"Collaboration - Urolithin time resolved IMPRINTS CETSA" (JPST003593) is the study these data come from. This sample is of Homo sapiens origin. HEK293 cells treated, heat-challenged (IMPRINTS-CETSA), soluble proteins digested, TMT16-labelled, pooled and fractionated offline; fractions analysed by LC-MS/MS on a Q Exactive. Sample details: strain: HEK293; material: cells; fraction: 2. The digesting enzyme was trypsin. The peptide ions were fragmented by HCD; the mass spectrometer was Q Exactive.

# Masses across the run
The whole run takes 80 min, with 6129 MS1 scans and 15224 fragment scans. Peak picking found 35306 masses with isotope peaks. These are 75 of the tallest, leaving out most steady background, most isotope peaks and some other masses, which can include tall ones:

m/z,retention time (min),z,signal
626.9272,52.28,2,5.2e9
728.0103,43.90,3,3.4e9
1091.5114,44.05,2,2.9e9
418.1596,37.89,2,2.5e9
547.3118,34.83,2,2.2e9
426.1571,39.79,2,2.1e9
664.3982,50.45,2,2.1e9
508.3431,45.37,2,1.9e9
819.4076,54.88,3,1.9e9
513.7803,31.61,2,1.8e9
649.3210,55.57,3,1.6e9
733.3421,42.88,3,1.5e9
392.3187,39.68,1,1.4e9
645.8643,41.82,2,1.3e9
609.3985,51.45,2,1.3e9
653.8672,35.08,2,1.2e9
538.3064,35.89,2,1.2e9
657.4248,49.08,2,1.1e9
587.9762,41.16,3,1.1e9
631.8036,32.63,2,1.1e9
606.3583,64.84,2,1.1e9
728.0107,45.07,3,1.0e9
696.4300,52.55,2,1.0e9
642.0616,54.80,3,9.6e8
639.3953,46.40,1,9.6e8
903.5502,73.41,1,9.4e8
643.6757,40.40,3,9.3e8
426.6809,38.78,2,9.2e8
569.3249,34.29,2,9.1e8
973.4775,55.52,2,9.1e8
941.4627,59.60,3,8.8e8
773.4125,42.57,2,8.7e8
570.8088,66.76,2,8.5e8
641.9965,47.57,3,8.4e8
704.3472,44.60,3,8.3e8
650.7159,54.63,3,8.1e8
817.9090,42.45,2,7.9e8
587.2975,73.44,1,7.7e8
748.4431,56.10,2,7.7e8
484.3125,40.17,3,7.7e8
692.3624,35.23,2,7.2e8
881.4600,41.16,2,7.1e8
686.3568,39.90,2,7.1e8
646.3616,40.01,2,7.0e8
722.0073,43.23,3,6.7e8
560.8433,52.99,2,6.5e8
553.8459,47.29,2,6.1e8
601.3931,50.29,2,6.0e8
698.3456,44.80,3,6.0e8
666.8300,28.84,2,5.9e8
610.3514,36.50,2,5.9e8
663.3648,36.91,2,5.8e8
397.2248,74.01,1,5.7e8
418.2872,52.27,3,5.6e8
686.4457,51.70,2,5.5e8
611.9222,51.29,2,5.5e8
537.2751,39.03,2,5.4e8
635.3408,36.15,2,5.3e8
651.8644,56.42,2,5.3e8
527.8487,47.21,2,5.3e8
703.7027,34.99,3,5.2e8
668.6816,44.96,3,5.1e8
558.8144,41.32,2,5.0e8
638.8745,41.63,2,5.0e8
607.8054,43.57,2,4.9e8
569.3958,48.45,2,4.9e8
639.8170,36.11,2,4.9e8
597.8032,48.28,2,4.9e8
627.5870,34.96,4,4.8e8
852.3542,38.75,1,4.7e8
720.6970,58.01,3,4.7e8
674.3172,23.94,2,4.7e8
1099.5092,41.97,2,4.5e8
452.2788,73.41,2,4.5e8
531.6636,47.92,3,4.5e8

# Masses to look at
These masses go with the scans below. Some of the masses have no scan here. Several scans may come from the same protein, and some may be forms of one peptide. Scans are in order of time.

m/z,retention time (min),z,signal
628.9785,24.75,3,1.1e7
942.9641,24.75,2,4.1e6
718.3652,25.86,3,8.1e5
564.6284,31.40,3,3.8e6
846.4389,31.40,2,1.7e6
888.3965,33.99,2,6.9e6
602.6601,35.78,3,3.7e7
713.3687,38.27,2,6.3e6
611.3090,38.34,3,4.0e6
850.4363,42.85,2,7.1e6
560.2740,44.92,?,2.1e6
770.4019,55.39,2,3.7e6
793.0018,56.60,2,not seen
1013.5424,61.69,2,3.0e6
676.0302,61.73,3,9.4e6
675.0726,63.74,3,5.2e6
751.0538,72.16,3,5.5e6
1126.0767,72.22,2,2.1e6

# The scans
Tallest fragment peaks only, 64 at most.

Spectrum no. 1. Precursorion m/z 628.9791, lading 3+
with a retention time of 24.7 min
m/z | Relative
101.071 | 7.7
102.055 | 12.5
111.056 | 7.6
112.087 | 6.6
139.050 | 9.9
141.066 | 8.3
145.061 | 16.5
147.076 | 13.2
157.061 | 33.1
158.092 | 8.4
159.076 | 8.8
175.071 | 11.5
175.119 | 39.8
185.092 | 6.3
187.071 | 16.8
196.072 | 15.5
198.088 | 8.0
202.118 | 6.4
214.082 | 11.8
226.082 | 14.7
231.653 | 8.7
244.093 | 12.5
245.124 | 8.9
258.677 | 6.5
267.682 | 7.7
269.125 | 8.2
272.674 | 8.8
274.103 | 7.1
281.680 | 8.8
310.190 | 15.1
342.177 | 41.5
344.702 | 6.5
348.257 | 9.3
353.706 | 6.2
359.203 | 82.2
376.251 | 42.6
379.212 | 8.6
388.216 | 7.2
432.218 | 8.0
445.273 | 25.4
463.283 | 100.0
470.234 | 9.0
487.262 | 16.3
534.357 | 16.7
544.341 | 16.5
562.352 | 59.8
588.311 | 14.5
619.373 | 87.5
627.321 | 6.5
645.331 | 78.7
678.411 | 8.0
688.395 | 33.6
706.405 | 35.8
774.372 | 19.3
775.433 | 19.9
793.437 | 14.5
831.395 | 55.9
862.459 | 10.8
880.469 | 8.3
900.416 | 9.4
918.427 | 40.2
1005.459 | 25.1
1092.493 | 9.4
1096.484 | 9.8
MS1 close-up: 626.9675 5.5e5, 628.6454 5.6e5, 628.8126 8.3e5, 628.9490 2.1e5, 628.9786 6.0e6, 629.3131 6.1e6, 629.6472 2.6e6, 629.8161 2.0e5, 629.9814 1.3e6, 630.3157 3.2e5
Candidate: (+304.21)-ASVGSSSSSGEGTQPSR
Match confidence: confident
Could also be: none
Annotation:
- immonium Q, 101.071
- immonium E, 102.055
- immonium R-NH3, 112.087
- internal GT-H2O, 141.066
- internal GS, 145.061
- internal SS-CO, 147.076
- internal SS-H2O, 157.061
- y1-NH3, 158.092
- internal GT, 159.076
- internal SS, 175.071
- y1, 175.119
- internal PS, 185.092
- internal GE, 187.071
- internal GEG-H2O, 226.082
- internal GEG, 244.093
- y2-NH3, 245.124
- internal SGE, 274.103
- y3-NH3, 342.177
- a1, 348.257
- y3, 359.203
- b1, 376.251
- b2-H2O, 445.273
- b2, 463.283
- y4-NH3, 470.234
- y4, 487.262
- a3, 534.357
- b3-H2O, 544.341
- b3, 562.352
- y5, 588.311
- b4, 619.373
- y6-H2O, 627.321
- y6, 645.331
- a5, 678.411
- b5-H2O, 688.395
- b5, 706.405
- y7, 774.372
- b6-H2O, 775.433
- b6, 793.437
- y8, 831.395
- b7-H2O, 862.459
- b7, 880.469
- y9-H2O, 900.416
- y9, 918.427
- y10, 1005.459
- y11, 1092.493

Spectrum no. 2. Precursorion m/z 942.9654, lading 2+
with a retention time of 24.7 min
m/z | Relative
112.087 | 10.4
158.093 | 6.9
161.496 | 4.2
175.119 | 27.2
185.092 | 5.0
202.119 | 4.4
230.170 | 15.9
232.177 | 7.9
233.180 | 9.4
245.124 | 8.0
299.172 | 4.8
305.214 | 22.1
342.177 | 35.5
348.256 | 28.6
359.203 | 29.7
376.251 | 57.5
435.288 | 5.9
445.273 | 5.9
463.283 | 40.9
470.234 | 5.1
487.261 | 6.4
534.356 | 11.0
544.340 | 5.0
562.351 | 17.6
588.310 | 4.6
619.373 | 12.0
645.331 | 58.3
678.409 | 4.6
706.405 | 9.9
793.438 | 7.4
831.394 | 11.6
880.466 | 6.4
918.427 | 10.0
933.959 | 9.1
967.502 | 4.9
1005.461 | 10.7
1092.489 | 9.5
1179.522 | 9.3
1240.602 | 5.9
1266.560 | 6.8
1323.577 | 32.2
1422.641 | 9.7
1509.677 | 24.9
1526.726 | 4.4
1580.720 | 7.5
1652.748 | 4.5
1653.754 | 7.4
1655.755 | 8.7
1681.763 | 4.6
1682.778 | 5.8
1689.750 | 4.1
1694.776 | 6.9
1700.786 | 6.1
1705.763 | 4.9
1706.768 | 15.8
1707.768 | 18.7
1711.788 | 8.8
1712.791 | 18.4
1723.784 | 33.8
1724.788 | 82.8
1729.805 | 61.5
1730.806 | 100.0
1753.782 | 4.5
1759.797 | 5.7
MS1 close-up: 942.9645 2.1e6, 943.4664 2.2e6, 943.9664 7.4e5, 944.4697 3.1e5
Same neutral mass as scan 1, in a different charge state and at about the same time. Recurring here: that scan's y3, y4, y5, y6, y8, y9, y10 and y11.
Candidate: (+304.21)-ASVGSSSSSGEGTQPSR
Match confidence: confident
Could also be: none
Annotation:
- immonium R-NH3, 112.087
- y1-NH3, 158.093
- y1, 175.119
- internal PS, 185.092
- y2-NH3, 245.124
- intact tag, 305.214
- y3-NH3, 342.177
- a1, 348.256
- y3, 359.203
- b1, 376.251
- a2, 435.288
- b2-H2O, 445.273
- b2, 463.283
- y4-NH3, 470.234
- y4, 487.261
- a3, 534.356
- b3-H2O, 544.340
- b3, 562.351
- y5, 588.310
- b4, 619.373
- y6, 645.331
- a5, 678.409
- b5, 706.405
- b6, 793.438
- y8, 831.394
- b7, 880.466
- y9, 918.427
- prec-H2O²⁺, 933.959
- b8, 967.502
- y10, 1005.461
- y11, 1092.489
- y12, 1179.522
- b11, 1240.602
- y13, 1266.560
- y14, 1323.577
- y15, 1422.641
- y16, 1509.677
- b14, 1526.726

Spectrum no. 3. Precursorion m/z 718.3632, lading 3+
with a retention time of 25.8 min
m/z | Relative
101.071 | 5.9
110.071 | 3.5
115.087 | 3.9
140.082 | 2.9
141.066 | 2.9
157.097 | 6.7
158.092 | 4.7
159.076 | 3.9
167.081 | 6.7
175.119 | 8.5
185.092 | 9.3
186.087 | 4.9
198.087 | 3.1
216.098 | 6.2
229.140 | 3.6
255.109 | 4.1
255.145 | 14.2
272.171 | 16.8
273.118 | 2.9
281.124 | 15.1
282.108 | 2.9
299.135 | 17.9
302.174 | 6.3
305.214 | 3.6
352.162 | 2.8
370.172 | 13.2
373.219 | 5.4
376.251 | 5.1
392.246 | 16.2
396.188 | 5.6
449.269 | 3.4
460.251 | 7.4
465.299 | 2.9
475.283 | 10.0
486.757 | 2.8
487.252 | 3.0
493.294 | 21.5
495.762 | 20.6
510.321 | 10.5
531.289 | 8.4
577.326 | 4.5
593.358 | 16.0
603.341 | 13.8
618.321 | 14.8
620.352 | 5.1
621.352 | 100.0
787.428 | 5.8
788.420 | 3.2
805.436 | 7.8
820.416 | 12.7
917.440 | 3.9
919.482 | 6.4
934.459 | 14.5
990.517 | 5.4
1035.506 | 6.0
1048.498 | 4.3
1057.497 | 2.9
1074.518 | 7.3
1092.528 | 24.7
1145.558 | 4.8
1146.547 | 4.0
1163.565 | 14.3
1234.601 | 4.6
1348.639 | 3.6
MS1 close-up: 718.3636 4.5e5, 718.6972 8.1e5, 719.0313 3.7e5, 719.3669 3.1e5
Candidate: (+304.21)-STQPSNAAGTNTTSASTPR
Match confidence: confident
Could also be: none
Annotation:
- immonium Q, 101.071
- internal GT-H2O, 141.066
- internal PS-CO, 157.097
- y1-NH3, 158.092
- internal GT, 159.076
- internal PS-H2O, 167.081
- y1, 175.119
- internal PS, 185.092
- internal NA, 186.087
- internal TN-H2O, 198.087
- internal TN, 216.098
- internal SNA-H2O, 255.109
- y2-NH3, 255.145
- y2, 272.171
- internal SNA, 273.118
- internal PSN-H2O, 281.124
- internal PSN, 299.135
- intact tag, 305.214
- internal PSNA, 370.172
- y3, 373.219
- b1, 392.246
- y4, 460.251
- a2, 465.299
- b2-H2O, 475.283
- b2, 493.294
- y5, 531.289
- a3, 593.358
- b3-H2O, 603.341
- y6, 618.321
- b3, 621.352
- b5-H2O, 787.428
- b5, 805.436
- y8, 820.416
- y9-NH3, 917.440
- b6, 919.482
- y9, 934.459
- b7, 990.517
- y10, 1035.506
- y11-H2O, 1074.518
- y11, 1092.528
- y12-H2O, 1145.558
- y12-NH3, 1146.547
- y12, 1163.565
- y13, 1234.601
- y14, 1348.639

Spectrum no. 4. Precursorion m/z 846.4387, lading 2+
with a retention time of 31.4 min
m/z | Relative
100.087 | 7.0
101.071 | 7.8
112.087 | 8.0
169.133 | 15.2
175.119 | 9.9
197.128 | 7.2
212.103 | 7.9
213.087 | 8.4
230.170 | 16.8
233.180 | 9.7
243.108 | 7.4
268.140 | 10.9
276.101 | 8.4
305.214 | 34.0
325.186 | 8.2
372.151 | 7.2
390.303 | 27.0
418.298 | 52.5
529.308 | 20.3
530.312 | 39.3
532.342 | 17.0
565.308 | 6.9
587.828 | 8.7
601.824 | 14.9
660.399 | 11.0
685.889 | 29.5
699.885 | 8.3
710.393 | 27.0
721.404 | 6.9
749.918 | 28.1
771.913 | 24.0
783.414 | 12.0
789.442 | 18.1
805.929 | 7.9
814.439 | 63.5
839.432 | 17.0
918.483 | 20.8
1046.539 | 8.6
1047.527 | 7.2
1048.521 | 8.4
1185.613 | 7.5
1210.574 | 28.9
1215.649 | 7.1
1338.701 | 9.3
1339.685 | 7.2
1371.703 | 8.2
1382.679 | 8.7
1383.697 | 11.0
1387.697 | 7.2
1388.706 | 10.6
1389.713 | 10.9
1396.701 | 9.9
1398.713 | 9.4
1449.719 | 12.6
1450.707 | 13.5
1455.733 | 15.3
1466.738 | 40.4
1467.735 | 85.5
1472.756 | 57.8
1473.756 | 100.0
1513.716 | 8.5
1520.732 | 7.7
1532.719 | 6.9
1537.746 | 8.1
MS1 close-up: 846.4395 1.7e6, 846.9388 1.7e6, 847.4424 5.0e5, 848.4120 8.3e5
Candidate: (+304.21)-INQEEQRPVQM(+15.99)
Match confidence: confident
Could also be: none
Annotation:
- immonium Q, 101.071
- immonium R-NH3, 112.087
- y2-H2O, 276.101
- intact tag, 305.214
- a1, 390.303
- b1, 418.298
- b2, 532.342
- b7²⁺, 601.824
- b3, 660.399
- b9²⁺, 699.885
- y6-CH4SO, 710.393
- b4, 789.442
- prec-CH4SO²⁺, 814.439
- y7-CH4SO, 839.432
- b5, 918.483
- b6, 1046.539
- b7-NH3, 1185.613
- y10-CH4SO, 1210.574

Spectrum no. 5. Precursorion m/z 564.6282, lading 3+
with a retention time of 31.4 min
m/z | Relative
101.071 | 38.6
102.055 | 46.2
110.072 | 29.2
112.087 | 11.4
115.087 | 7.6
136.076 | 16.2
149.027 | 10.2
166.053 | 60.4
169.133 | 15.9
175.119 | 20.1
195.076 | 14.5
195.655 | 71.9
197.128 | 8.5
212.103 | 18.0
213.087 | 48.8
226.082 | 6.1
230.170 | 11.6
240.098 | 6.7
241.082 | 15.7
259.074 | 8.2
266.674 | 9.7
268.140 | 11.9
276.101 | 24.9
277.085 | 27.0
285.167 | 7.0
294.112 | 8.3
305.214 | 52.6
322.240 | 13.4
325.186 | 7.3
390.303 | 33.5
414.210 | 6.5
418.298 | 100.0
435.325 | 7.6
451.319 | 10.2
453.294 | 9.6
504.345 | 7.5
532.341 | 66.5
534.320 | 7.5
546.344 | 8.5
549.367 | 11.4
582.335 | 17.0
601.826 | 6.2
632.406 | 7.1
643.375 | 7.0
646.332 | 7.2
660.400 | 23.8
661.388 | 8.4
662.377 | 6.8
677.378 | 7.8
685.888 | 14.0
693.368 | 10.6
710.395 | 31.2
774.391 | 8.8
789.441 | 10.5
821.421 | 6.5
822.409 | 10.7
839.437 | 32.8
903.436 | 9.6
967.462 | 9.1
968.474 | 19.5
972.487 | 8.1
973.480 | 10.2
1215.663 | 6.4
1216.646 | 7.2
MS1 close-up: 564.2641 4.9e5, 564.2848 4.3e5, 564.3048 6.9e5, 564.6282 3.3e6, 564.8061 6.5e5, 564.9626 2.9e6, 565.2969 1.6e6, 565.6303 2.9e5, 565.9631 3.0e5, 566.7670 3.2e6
The same neutral mass as scan 4, in a different charge state and at about the same time. Recurring here: that scan's b1, b2, b3, b4 and b7²⁺.
Candidate: (+304.21)-INQEEQRPVQM(+15.99)
Match confidence: confident
Could also be: none
Annotation:
- immonium Q, 101.071
- immonium E, 102.055
- immonium R-NH3, 112.087
- y1, 166.053
- y2-H2O, 276.101
- y2-NH3, 277.085
- y2, 294.112
- intact tag, 305.214
- internal PVQ, 325.186
- a1, 390.303
- internal EQR, 414.210
- b1, 418.298
- a2, 504.345
- b2, 532.341
- y5-CH4SO, 582.335
- b7²⁺, 601.826
- a3, 632.406
- b3-NH3, 643.375
- y5, 646.332
- b3, 660.400
- y6-CH4SO, 710.395
- y6, 774.391
- b4, 789.441
- y7-CH4SO, 839.437
- y7, 903.436
- y8-CH4SO, 968.474

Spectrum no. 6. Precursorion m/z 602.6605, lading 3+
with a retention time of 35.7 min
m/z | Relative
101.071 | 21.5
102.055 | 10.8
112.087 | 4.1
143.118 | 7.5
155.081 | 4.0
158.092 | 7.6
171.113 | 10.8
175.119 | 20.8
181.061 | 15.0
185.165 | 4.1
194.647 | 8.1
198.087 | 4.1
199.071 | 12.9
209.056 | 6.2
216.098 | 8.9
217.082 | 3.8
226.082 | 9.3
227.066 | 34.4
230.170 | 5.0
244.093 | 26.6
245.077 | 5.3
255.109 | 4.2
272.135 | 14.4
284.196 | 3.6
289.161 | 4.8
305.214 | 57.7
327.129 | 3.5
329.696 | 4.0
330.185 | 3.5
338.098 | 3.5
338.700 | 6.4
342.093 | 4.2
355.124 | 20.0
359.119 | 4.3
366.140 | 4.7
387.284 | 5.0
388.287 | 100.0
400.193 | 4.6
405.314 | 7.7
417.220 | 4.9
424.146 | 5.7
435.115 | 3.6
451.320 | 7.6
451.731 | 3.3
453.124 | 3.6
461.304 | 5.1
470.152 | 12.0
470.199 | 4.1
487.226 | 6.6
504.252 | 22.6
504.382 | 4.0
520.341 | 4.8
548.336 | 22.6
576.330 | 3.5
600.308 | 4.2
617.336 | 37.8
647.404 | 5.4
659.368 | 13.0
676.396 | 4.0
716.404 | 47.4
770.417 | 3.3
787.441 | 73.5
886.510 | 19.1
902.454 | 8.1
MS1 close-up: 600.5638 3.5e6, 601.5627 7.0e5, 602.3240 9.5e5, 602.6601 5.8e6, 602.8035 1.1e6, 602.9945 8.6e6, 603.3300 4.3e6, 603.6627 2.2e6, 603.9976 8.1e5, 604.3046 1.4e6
Candidate: EDQDK(+304.21)VAVLSQNR
Match confidence: confident
Could also be: none
Annotation:
- immonium Q, 101.071
- a1, 102.055
- immonium R-NH3, 112.087
- internal VA-CO, 143.118
- y1-NH3, 158.092
- internal VA, 171.113
- y1, 175.119
- internal SQ-H2O, 198.087
- internal SQ, 216.098
- a2, 217.082
- b2-H2O, 227.066
- internal DQ, 244.093
- b2, 245.077
- y2-NH3, 272.135
- internal AVL, 284.196
- y2, 289.161
- intact tag, 305.214
- b3-H2O, 355.124
- internal DQD, 359.119
- y3-NH3, 400.193
- y3, 417.220
- b5-H2O²⁺, 451.731
- b4-H2O, 470.152
- y4-NH3, 487.226
- y4, 504.252
- internal DK(+304.21)-CO, 520.341
- internal DK(+304.21), 548.336
- y5-NH3, 600.308
- y5, 617.336
- internal DK(+304.21)V, 647.404
- internal QDK(+304.21), 676.396
- y6, 716.404
- y7-NH3, 770.417
- y7, 787.441
- y8, 886.510
- b5-H2O, 902.454

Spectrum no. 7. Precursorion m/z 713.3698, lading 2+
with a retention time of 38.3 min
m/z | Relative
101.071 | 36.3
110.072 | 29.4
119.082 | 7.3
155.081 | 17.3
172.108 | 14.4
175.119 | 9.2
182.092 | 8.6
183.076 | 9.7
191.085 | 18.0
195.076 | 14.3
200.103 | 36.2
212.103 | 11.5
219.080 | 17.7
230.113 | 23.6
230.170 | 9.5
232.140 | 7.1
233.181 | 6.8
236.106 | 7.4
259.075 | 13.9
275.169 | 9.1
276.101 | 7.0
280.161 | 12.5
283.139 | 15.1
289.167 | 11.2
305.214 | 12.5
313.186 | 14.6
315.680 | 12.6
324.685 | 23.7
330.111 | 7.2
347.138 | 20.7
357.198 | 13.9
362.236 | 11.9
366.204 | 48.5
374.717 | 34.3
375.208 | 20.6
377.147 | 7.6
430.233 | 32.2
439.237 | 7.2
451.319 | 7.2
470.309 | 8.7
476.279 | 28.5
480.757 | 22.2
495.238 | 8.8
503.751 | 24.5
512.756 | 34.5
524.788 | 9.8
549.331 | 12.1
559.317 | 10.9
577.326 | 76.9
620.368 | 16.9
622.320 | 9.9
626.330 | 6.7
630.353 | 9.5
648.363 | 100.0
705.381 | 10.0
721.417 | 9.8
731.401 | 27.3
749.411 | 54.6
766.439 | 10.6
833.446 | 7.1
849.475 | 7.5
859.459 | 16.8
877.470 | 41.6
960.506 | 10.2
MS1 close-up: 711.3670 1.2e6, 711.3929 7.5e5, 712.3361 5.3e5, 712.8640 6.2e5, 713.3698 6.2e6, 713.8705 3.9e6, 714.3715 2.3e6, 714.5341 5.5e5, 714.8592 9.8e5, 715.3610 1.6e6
Candidate: (+304.21)-GNTATQM(+15.99)AQAL
Match confidence: confident
Could also be: none
Annotation:
- immonium Q, 101.071
- intact tag, 305.214
- y3-H2O, 313.186
- internal QM(+15.99)A, 347.138
- b1, 362.236
- internal TQM(+15.99), 377.147
- b2, 476.279
- a3, 549.331
- b3-H2O, 559.317
- b3, 577.326
- a4, 620.368
- b4-H2O, 630.353
- b4, 648.363
- a5, 721.417
- b5-H2O, 731.401
- b5, 749.411
- a6, 849.475
- b6-H2O, 859.459
- b6, 877.470
- b7-CH4SO, 960.506

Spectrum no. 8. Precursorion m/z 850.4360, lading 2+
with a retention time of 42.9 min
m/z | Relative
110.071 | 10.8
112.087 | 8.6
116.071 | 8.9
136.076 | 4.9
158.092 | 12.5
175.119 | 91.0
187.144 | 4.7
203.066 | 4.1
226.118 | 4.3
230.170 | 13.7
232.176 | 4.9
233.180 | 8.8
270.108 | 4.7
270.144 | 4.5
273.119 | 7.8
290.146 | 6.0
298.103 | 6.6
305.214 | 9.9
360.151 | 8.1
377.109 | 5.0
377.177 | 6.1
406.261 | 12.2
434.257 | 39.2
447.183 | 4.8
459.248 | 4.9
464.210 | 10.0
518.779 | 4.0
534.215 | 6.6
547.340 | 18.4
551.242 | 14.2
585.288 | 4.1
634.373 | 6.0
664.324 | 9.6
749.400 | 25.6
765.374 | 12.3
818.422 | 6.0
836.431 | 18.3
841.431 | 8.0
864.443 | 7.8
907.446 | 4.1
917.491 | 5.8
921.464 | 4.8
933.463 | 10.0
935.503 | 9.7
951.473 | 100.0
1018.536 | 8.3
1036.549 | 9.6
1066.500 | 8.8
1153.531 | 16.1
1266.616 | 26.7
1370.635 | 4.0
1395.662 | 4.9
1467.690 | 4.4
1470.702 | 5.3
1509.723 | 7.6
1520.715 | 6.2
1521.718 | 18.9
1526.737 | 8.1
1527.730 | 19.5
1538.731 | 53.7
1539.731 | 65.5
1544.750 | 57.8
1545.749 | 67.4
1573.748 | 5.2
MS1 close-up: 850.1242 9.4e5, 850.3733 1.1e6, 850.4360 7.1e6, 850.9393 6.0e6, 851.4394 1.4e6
Candidate: (+304.21)-ELSDSVTLSSSDR
Match confidence: confident
Could also be: none
Annotation:
- immonium R-NH3, 112.087
- y1-NH3, 158.092
- y1, 175.119
- internal SD, 203.066
- y2-NH3, 273.119
- y2, 290.146
- intact tag, 305.214
- y3-NH3, 360.151
- y3, 377.177
- a1, 406.261
- b1, 434.257
- y4-NH3, 447.183
- y4, 464.210
- y5-NH3, 534.215
- b2, 547.340
- y5, 551.242
- b3, 634.373
- y6, 664.324
- b4, 749.400
- y7, 765.374
- b5-H2O, 818.422
- b5, 836.431
- prec-H2O²⁺, 841.431
- y8, 864.443
- b6-H2O, 917.491
- y9-H2O, 933.463
- b6, 935.503
- y9, 951.473
- b7-H2O, 1018.536
- b7, 1036.549
- y10, 1066.500
- y11, 1153.531
- y12, 1266.616

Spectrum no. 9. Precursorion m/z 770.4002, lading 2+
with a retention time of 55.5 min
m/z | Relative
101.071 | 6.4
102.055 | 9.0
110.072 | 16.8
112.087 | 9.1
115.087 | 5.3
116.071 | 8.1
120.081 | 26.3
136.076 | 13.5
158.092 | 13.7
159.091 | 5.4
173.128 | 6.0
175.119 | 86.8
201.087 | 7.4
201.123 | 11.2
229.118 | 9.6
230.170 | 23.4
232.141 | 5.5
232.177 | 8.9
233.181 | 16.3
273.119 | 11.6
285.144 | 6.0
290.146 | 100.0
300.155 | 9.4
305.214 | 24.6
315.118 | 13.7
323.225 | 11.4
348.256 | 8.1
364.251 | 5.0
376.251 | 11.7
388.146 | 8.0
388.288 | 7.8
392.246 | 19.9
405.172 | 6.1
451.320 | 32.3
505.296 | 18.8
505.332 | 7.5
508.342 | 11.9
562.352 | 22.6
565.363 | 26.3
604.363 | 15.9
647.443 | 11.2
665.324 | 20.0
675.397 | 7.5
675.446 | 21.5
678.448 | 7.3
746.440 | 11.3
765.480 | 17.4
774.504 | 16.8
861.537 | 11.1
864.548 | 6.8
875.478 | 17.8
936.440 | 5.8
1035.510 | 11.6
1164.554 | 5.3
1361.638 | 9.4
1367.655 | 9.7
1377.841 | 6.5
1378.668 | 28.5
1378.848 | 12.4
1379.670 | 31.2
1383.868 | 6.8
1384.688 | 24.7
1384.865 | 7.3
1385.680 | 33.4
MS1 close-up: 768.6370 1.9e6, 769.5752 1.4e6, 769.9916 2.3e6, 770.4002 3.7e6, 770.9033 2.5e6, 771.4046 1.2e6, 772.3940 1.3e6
Candidate: (+304.21)-AEVAAEFLN(+0.98)DR
Match confidence: confident
Could also be: none
Annotation:
- immonium E, 102.055
- immonium R-NH3, 112.087
- immonium F, 120.081
- y1-NH3, 158.092
- y1, 175.119
- y2-NH3, 273.119
- y2, 290.146
- internal EVA, 300.155
- intact tag, 305.214
- a1, 348.256
- b1, 376.251
- y3-NH3, 388.146
- y3, 405.172
- b2, 505.296
- b3, 604.363
- y5, 665.324
- b4, 675.397
- b5, 746.440
- b6, 875.478
- y8, 936.440
- y9, 1035.510
- y10, 1164.554

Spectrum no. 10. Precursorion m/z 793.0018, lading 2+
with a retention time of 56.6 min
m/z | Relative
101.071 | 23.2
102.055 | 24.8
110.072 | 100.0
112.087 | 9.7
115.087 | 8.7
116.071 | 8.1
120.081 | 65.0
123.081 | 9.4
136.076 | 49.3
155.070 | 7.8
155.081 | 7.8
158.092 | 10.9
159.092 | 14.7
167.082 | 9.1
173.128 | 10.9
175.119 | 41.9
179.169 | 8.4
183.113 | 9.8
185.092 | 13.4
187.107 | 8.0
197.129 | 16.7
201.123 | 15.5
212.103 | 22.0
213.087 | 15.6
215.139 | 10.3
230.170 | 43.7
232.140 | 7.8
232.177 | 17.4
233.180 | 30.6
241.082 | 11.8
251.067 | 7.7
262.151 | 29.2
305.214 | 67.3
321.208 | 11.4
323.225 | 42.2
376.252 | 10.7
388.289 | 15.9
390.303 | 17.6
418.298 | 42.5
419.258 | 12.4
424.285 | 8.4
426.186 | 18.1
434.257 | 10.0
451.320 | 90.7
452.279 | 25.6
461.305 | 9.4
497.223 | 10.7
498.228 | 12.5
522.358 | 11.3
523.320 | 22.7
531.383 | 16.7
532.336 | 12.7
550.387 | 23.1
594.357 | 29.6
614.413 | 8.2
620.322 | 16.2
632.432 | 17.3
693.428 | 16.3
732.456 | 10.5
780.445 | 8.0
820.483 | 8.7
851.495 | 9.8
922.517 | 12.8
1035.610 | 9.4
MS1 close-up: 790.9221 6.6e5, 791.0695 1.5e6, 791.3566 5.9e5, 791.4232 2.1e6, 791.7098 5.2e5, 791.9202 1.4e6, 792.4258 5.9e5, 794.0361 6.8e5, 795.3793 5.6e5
Candidate: (+304.21)-FAAVSAAIVK(+304.21)
Match confidence: confident
Could also be: none
Annotation:
- immonium F, 120.081
- intact tag, 305.214
- a1, 424.285
- y1, 451.320
- b1, 452.279
- b2, 523.320
- y2, 550.387
- b3, 594.357
- b4, 693.428
- b5, 780.445
- b6, 851.495
- b7, 922.517
- b8, 1035.610

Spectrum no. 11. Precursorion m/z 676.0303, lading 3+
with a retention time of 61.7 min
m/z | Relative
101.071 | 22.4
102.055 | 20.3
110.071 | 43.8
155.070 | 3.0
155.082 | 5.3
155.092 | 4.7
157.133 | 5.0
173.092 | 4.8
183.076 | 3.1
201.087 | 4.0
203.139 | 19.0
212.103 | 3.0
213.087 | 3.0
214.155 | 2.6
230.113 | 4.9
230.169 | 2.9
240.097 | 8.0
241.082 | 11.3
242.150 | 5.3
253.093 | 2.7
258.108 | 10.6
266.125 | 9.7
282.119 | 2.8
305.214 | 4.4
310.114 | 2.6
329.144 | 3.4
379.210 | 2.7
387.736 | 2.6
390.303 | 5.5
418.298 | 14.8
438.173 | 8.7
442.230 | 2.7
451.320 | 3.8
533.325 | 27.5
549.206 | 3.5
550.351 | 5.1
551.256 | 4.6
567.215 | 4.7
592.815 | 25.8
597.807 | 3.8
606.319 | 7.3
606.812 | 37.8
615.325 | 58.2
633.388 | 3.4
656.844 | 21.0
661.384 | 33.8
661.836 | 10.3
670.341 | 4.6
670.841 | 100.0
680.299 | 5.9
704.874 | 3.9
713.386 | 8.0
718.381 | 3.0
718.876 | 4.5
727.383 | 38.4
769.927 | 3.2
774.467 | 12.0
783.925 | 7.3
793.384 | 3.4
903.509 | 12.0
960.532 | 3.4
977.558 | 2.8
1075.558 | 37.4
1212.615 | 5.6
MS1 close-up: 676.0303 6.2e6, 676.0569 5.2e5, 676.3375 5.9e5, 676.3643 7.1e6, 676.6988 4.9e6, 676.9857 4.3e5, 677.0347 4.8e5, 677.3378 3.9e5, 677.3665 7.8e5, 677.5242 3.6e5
Candidate: (+304.21)-IDQLEGDHQLIQEAL
Match confidence: confident
Could also be: none
Annotation:
- immonium Q, 101.071
- immonium E, 102.055
- immonium H, 110.071
- internal EA-CO, 173.092
- internal EA-H2O, 183.076
- internal EA, 201.087
- y2, 203.139
- internal QL-CO, 214.155
- internal QE-CO, 230.113
- internal QE-H2O, 240.097
- internal QL, 242.150
- internal DH, 253.093
- internal QE, 258.108
- internal HQ, 266.125
- intact tag, 305.214
- internal GDH, 310.114
- internal QEA, 329.144
- internal HQL, 379.210
- a1, 390.303
- b1, 418.298
- internal GDHQ, 438.173
- y4-H2O, 442.230
- b2, 533.325
- b8-H2O²⁺, 597.807
- b8²⁺, 606.812
- a3, 633.388
- b3, 661.384
- b9-H2O²⁺, 661.836
- b9²⁺, 670.841
- b10-H2O²⁺, 718.381
- b10-NH3²⁺, 718.876
- b10²⁺, 727.383
- b4, 774.467
- b11²⁺, 783.925
- b5, 903.509
- b6, 960.532
- b7, 1075.558
- b8, 1212.615

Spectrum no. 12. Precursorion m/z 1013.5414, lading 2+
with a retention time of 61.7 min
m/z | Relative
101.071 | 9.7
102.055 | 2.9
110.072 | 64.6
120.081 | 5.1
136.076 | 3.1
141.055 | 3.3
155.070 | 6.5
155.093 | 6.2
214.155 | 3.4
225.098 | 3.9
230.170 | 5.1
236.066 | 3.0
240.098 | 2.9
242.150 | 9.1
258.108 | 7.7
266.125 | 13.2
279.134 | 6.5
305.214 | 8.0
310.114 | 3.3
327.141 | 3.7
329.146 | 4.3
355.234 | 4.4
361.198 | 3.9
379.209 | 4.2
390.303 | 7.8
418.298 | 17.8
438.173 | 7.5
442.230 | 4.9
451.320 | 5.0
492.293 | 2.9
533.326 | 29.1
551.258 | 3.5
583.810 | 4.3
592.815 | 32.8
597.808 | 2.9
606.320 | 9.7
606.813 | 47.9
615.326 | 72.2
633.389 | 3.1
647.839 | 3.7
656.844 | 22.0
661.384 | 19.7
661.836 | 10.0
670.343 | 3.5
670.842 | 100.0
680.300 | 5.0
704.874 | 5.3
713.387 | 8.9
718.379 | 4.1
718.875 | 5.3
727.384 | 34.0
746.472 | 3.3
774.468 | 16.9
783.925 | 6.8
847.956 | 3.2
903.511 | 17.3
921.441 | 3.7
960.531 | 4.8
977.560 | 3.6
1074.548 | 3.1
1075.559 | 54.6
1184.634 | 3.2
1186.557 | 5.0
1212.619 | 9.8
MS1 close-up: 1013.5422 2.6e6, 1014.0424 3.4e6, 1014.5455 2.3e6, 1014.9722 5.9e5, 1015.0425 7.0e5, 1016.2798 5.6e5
The same neutral mass as scan 11, in a different charge state and at about the same time. Recurring here: scan 11's b5, b6, b7, b8, b8²⁺, b9²⁺, b10²⁺ and b11²⁺.
Candidate: (+304.21)-IDQLEGDHQLIQEAL
Match confidence: confident
Could also be: none
Annotation:
- immonium Q, 101.071
- immonium E, 102.055
- immonium H, 110.072
- internal QL-CO, 214.155
- internal QE-H2O, 240.098
- internal QL, 242.150
- internal QE, 258.108
- internal HQ, 266.125
- intact tag, 305.214
- internal GDH, 310.114
- internal QEA, 329.146
- internal QLI, 355.234
- internal HQL, 379.209
- a1, 390.303
- b1, 418.298
- internal GDHQ, 438.173
- y4-H2O, 442.230
- internal HQLI, 492.293
- b2, 533.326
- b8-H2O²⁺, 597.808
- b8²⁺, 606.813
- a3, 633.389
- b3, 661.384
- b9-H2O²⁺, 661.836
- b9²⁺, 670.842
- b10-H2O²⁺, 718.379
- b10-NH3²⁺, 718.875
- b10²⁺, 727.384
- a4, 746.472
- b4, 774.468
- b11²⁺, 783.925
- b12²⁺, 847.956
- b5, 903.511
- b6, 960.531
- b7, 1075.559
- b8, 1212.619

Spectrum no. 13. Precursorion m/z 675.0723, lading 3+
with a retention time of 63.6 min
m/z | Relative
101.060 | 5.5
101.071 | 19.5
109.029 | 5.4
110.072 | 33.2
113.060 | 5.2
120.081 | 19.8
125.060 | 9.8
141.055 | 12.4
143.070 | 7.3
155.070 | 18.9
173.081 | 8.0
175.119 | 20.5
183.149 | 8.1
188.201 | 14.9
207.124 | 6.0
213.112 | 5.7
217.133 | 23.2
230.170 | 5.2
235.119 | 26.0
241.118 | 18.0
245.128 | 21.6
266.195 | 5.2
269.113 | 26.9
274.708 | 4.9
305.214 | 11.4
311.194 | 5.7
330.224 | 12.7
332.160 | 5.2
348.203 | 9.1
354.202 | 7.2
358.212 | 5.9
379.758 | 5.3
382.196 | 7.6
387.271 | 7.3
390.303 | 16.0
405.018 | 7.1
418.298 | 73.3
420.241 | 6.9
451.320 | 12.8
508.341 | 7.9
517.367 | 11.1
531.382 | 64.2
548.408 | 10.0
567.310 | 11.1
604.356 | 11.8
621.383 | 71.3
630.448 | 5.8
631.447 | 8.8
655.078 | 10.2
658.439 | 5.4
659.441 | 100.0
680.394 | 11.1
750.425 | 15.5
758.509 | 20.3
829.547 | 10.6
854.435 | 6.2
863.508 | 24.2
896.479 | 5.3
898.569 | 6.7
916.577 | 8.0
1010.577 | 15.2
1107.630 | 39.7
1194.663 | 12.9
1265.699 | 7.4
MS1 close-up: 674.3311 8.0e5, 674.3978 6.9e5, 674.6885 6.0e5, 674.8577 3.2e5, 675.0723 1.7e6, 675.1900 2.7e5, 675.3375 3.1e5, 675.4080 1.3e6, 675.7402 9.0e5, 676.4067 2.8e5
Candidate: (+304.21)-LLQVASPFLEPHLVR
Match confidence: confident
Could also be: none
Annotation:
- immonium Q, 101.071
- immonium H, 110.072
- immonium F, 120.081
- y1, 175.119
- internal PH-CO, 207.124
- internal PF-CO, 217.133
- internal PH, 235.119
- internal PF, 245.128
- intact tag, 305.214
- y5²⁺, 311.194
- internal SPF, 332.160
- internal PHL, 348.203
- internal PFL, 358.212
- y3, 387.271
- a1, 390.303
- b1, 418.298
- b2, 531.382
- y5-NH3, 604.356
- y5, 621.383
- a3, 631.447
- b3, 659.441
- y6, 750.425
- b4, 758.509
- b5, 829.547
- y7, 863.508
- b6-H2O, 898.569
- b6, 916.577
- y8, 1010.577
- y9, 1107.630
- y10, 1194.663
- y11, 1265.699

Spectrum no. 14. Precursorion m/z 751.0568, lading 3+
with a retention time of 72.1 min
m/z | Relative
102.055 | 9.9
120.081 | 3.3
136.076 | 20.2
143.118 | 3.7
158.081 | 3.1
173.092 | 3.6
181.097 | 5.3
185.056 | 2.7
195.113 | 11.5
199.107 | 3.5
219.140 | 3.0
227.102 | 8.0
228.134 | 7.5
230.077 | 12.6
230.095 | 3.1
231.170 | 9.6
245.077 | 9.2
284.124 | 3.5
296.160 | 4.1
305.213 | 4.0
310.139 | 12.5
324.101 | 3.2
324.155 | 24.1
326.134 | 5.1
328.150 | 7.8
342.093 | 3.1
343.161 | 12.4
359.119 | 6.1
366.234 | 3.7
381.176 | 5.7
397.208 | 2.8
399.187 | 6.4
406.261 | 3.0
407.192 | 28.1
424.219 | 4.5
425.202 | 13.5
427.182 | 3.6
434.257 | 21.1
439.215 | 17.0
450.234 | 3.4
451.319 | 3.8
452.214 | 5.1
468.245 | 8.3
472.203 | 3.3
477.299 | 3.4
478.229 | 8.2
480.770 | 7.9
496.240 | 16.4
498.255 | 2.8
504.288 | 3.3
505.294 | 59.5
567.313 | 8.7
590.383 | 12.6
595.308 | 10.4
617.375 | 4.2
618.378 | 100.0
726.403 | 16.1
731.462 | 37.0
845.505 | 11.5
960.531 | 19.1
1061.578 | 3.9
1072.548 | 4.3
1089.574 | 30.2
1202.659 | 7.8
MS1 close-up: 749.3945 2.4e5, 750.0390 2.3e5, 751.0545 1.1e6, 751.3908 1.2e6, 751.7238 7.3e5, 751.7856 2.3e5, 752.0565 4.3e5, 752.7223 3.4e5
Candidate: (+304.21)-EAILNDEIYC(+57.02)PPETAVL
Match confidence: confident
Could also be: none
Annotation:
- immonium E, 102.055
- immonium Y, 136.076
- internal TA, 173.092
- internal PP, 195.113
- internal PE-CO, 199.107
- internal PE, 227.102
- internal LN, 228.134
- internal ND, 230.077
- y2, 231.170
- internal DE, 245.077
- intact tag, 305.213
- internal PET-H2O, 310.139
- internal YC(+57.02), 324.101
- internal PPE, 324.155
- internal PET, 328.150
- internal LND, 343.161
- internal NDE, 359.119
- internal PETA, 399.187
- a1, 406.261
- internal PPET, 425.202
- b1, 434.257
- internal LNDE, 472.203
- a2, 477.299
- internal PPETA, 496.240
- internal PETAV, 498.255
- b2, 505.294
- a3, 590.383
- internal PPETAV, 595.308
- b3, 618.378
- y7, 726.403
- b4, 731.462
- b5, 845.505
- b6, 960.531
- a7, 1061.578
- b7-NH3, 1072.548
- b7, 1089.574
- b8, 1202.659

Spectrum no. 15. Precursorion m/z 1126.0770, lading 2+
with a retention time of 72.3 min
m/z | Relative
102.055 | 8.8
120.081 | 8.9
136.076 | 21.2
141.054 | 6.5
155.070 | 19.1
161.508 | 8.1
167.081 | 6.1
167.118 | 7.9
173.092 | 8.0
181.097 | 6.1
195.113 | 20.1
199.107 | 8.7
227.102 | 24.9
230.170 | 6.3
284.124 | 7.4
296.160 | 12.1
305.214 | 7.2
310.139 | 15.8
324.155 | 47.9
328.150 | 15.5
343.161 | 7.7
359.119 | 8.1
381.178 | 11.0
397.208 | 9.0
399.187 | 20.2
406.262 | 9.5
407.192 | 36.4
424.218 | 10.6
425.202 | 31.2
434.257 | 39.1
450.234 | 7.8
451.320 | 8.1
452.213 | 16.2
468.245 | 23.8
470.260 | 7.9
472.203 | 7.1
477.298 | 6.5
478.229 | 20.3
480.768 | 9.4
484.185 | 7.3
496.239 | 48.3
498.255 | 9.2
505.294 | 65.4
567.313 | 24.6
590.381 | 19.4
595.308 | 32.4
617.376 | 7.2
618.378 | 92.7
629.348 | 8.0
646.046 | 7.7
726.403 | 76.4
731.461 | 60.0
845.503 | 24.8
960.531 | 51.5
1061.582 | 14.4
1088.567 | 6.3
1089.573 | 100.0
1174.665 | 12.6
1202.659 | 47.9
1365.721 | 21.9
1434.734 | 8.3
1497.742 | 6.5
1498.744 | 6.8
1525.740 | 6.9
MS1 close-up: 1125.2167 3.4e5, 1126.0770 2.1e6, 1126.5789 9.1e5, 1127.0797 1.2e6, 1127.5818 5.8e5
Same neutral mass as scan 14, in a different charge state and at about the same time. Shared peaks include that scan's b2, b3, b4, b5, b6, b7, b8 and y7.
Candidate: (+304.21)-EAILNDEIYC(+57.02)PPETAVL
Match confidence: confident
Could also be: none
Annotation:
- immonium E, 102.055
- immonium Y, 136.076
- internal PP-CO, 167.118
- internal TA, 173.092
- internal PP, 195.113
- internal PE-CO, 199.107
- internal PE, 227.102
- intact tag, 305.214
- internal PET-H2O, 310.139
- internal PPE, 324.155
- internal PET, 328.150
- internal LND, 343.161
- internal NDE, 359.119
- internal PETA, 399.187
- a1, 406.262
- internal PPET, 425.202
- b1, 434.257
- internal LNDE, 472.203
- a2, 477.298
- internal C(+57.02)PPE, 484.185
- internal PPETA, 496.239
- internal PETAV, 498.255
- b2, 505.294
- a3, 590.381
- internal PPETAV, 595.308
- b3, 618.378
- y6, 629.348
- y7, 726.403
- b4, 731.461
- b5, 845.503
- b6, 960.531
- a7, 1061.582
- b7, 1089.573
- a8, 1174.665
- b8, 1202.659
- b9, 1365.721
- b10, 1525.740

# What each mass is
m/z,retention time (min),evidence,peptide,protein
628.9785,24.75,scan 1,(+304.21)-ASVGSSSSSGEGTQPSR,UBQLN2
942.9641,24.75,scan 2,(+304.21)-ASVGSSSSSGEGTQPSR,UBQLN2
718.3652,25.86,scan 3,(+304.21)-STQPSNAAGTNTTSASTPR,UBQLN2
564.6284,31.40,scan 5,(+304.21)-INQEEQRPVQM(+15.99),SERPINB9
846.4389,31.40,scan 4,(+304.21)-INQEEQRPVQM(+15.99),SERPINB9
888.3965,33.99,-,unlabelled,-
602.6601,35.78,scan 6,EDQDK(+304.21)VAVLSQNR,ACAT2
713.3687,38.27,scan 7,(+304.21)-GNTATQM(+15.99)AQAL,SERPINB9
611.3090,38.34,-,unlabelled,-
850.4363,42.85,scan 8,(+304.21)-ELSDSVTLSSSDR,NUP155
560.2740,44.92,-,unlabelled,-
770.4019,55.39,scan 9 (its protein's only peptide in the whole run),(+304.21)-AEVAAEFLN(+0.98)DR,UBA3 (rests on one peptide)
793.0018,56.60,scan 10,(+304.21)-FAAVSAAIVK(+304.21),ACAT2
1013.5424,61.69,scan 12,(+304.21)-IDQLEGDHQLIQEAL,ACTN1
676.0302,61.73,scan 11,(+304.21)-IDQLEGDHQLIQEAL,ACTN1
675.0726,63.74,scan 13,(+304.21)-LLQVASPFLEPHLVR,NUP155
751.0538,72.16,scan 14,(+304.21)-EAILNDEIYC(+57.02)PPETAVL,RDX
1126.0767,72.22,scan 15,(+304.21)-EAILNDEIYC(+57.02)PPETAVL,RDX

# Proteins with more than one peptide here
- Scans 1, 2 and 3: 2 peptides of Ubiquilin-2 (UBQLN2, Q9UHD9). These scans cover residues 112-130 and 293-309 of its 624 residues.
- Scans 4, 5 and 7: 2 peptides of Serpin B9 (SERPINB9, P50453). These scans cover residues 48-58 and 187-197 of its 376 residues.
- Scans 6 and 10: 2 peptides of Acetyl-CoA acetyltransferase, cytosolic (ACAT2, Q9BWD1). These scans cover residues 176-188 and 324-333 of its 397 residues.
- Scans 8 and 13: 2 peptides of Nuclear pore complex protein Nup155 (NUP155, O75694). These scans cover residues 1052-1066 and 1228-1240 of its 1391 residues.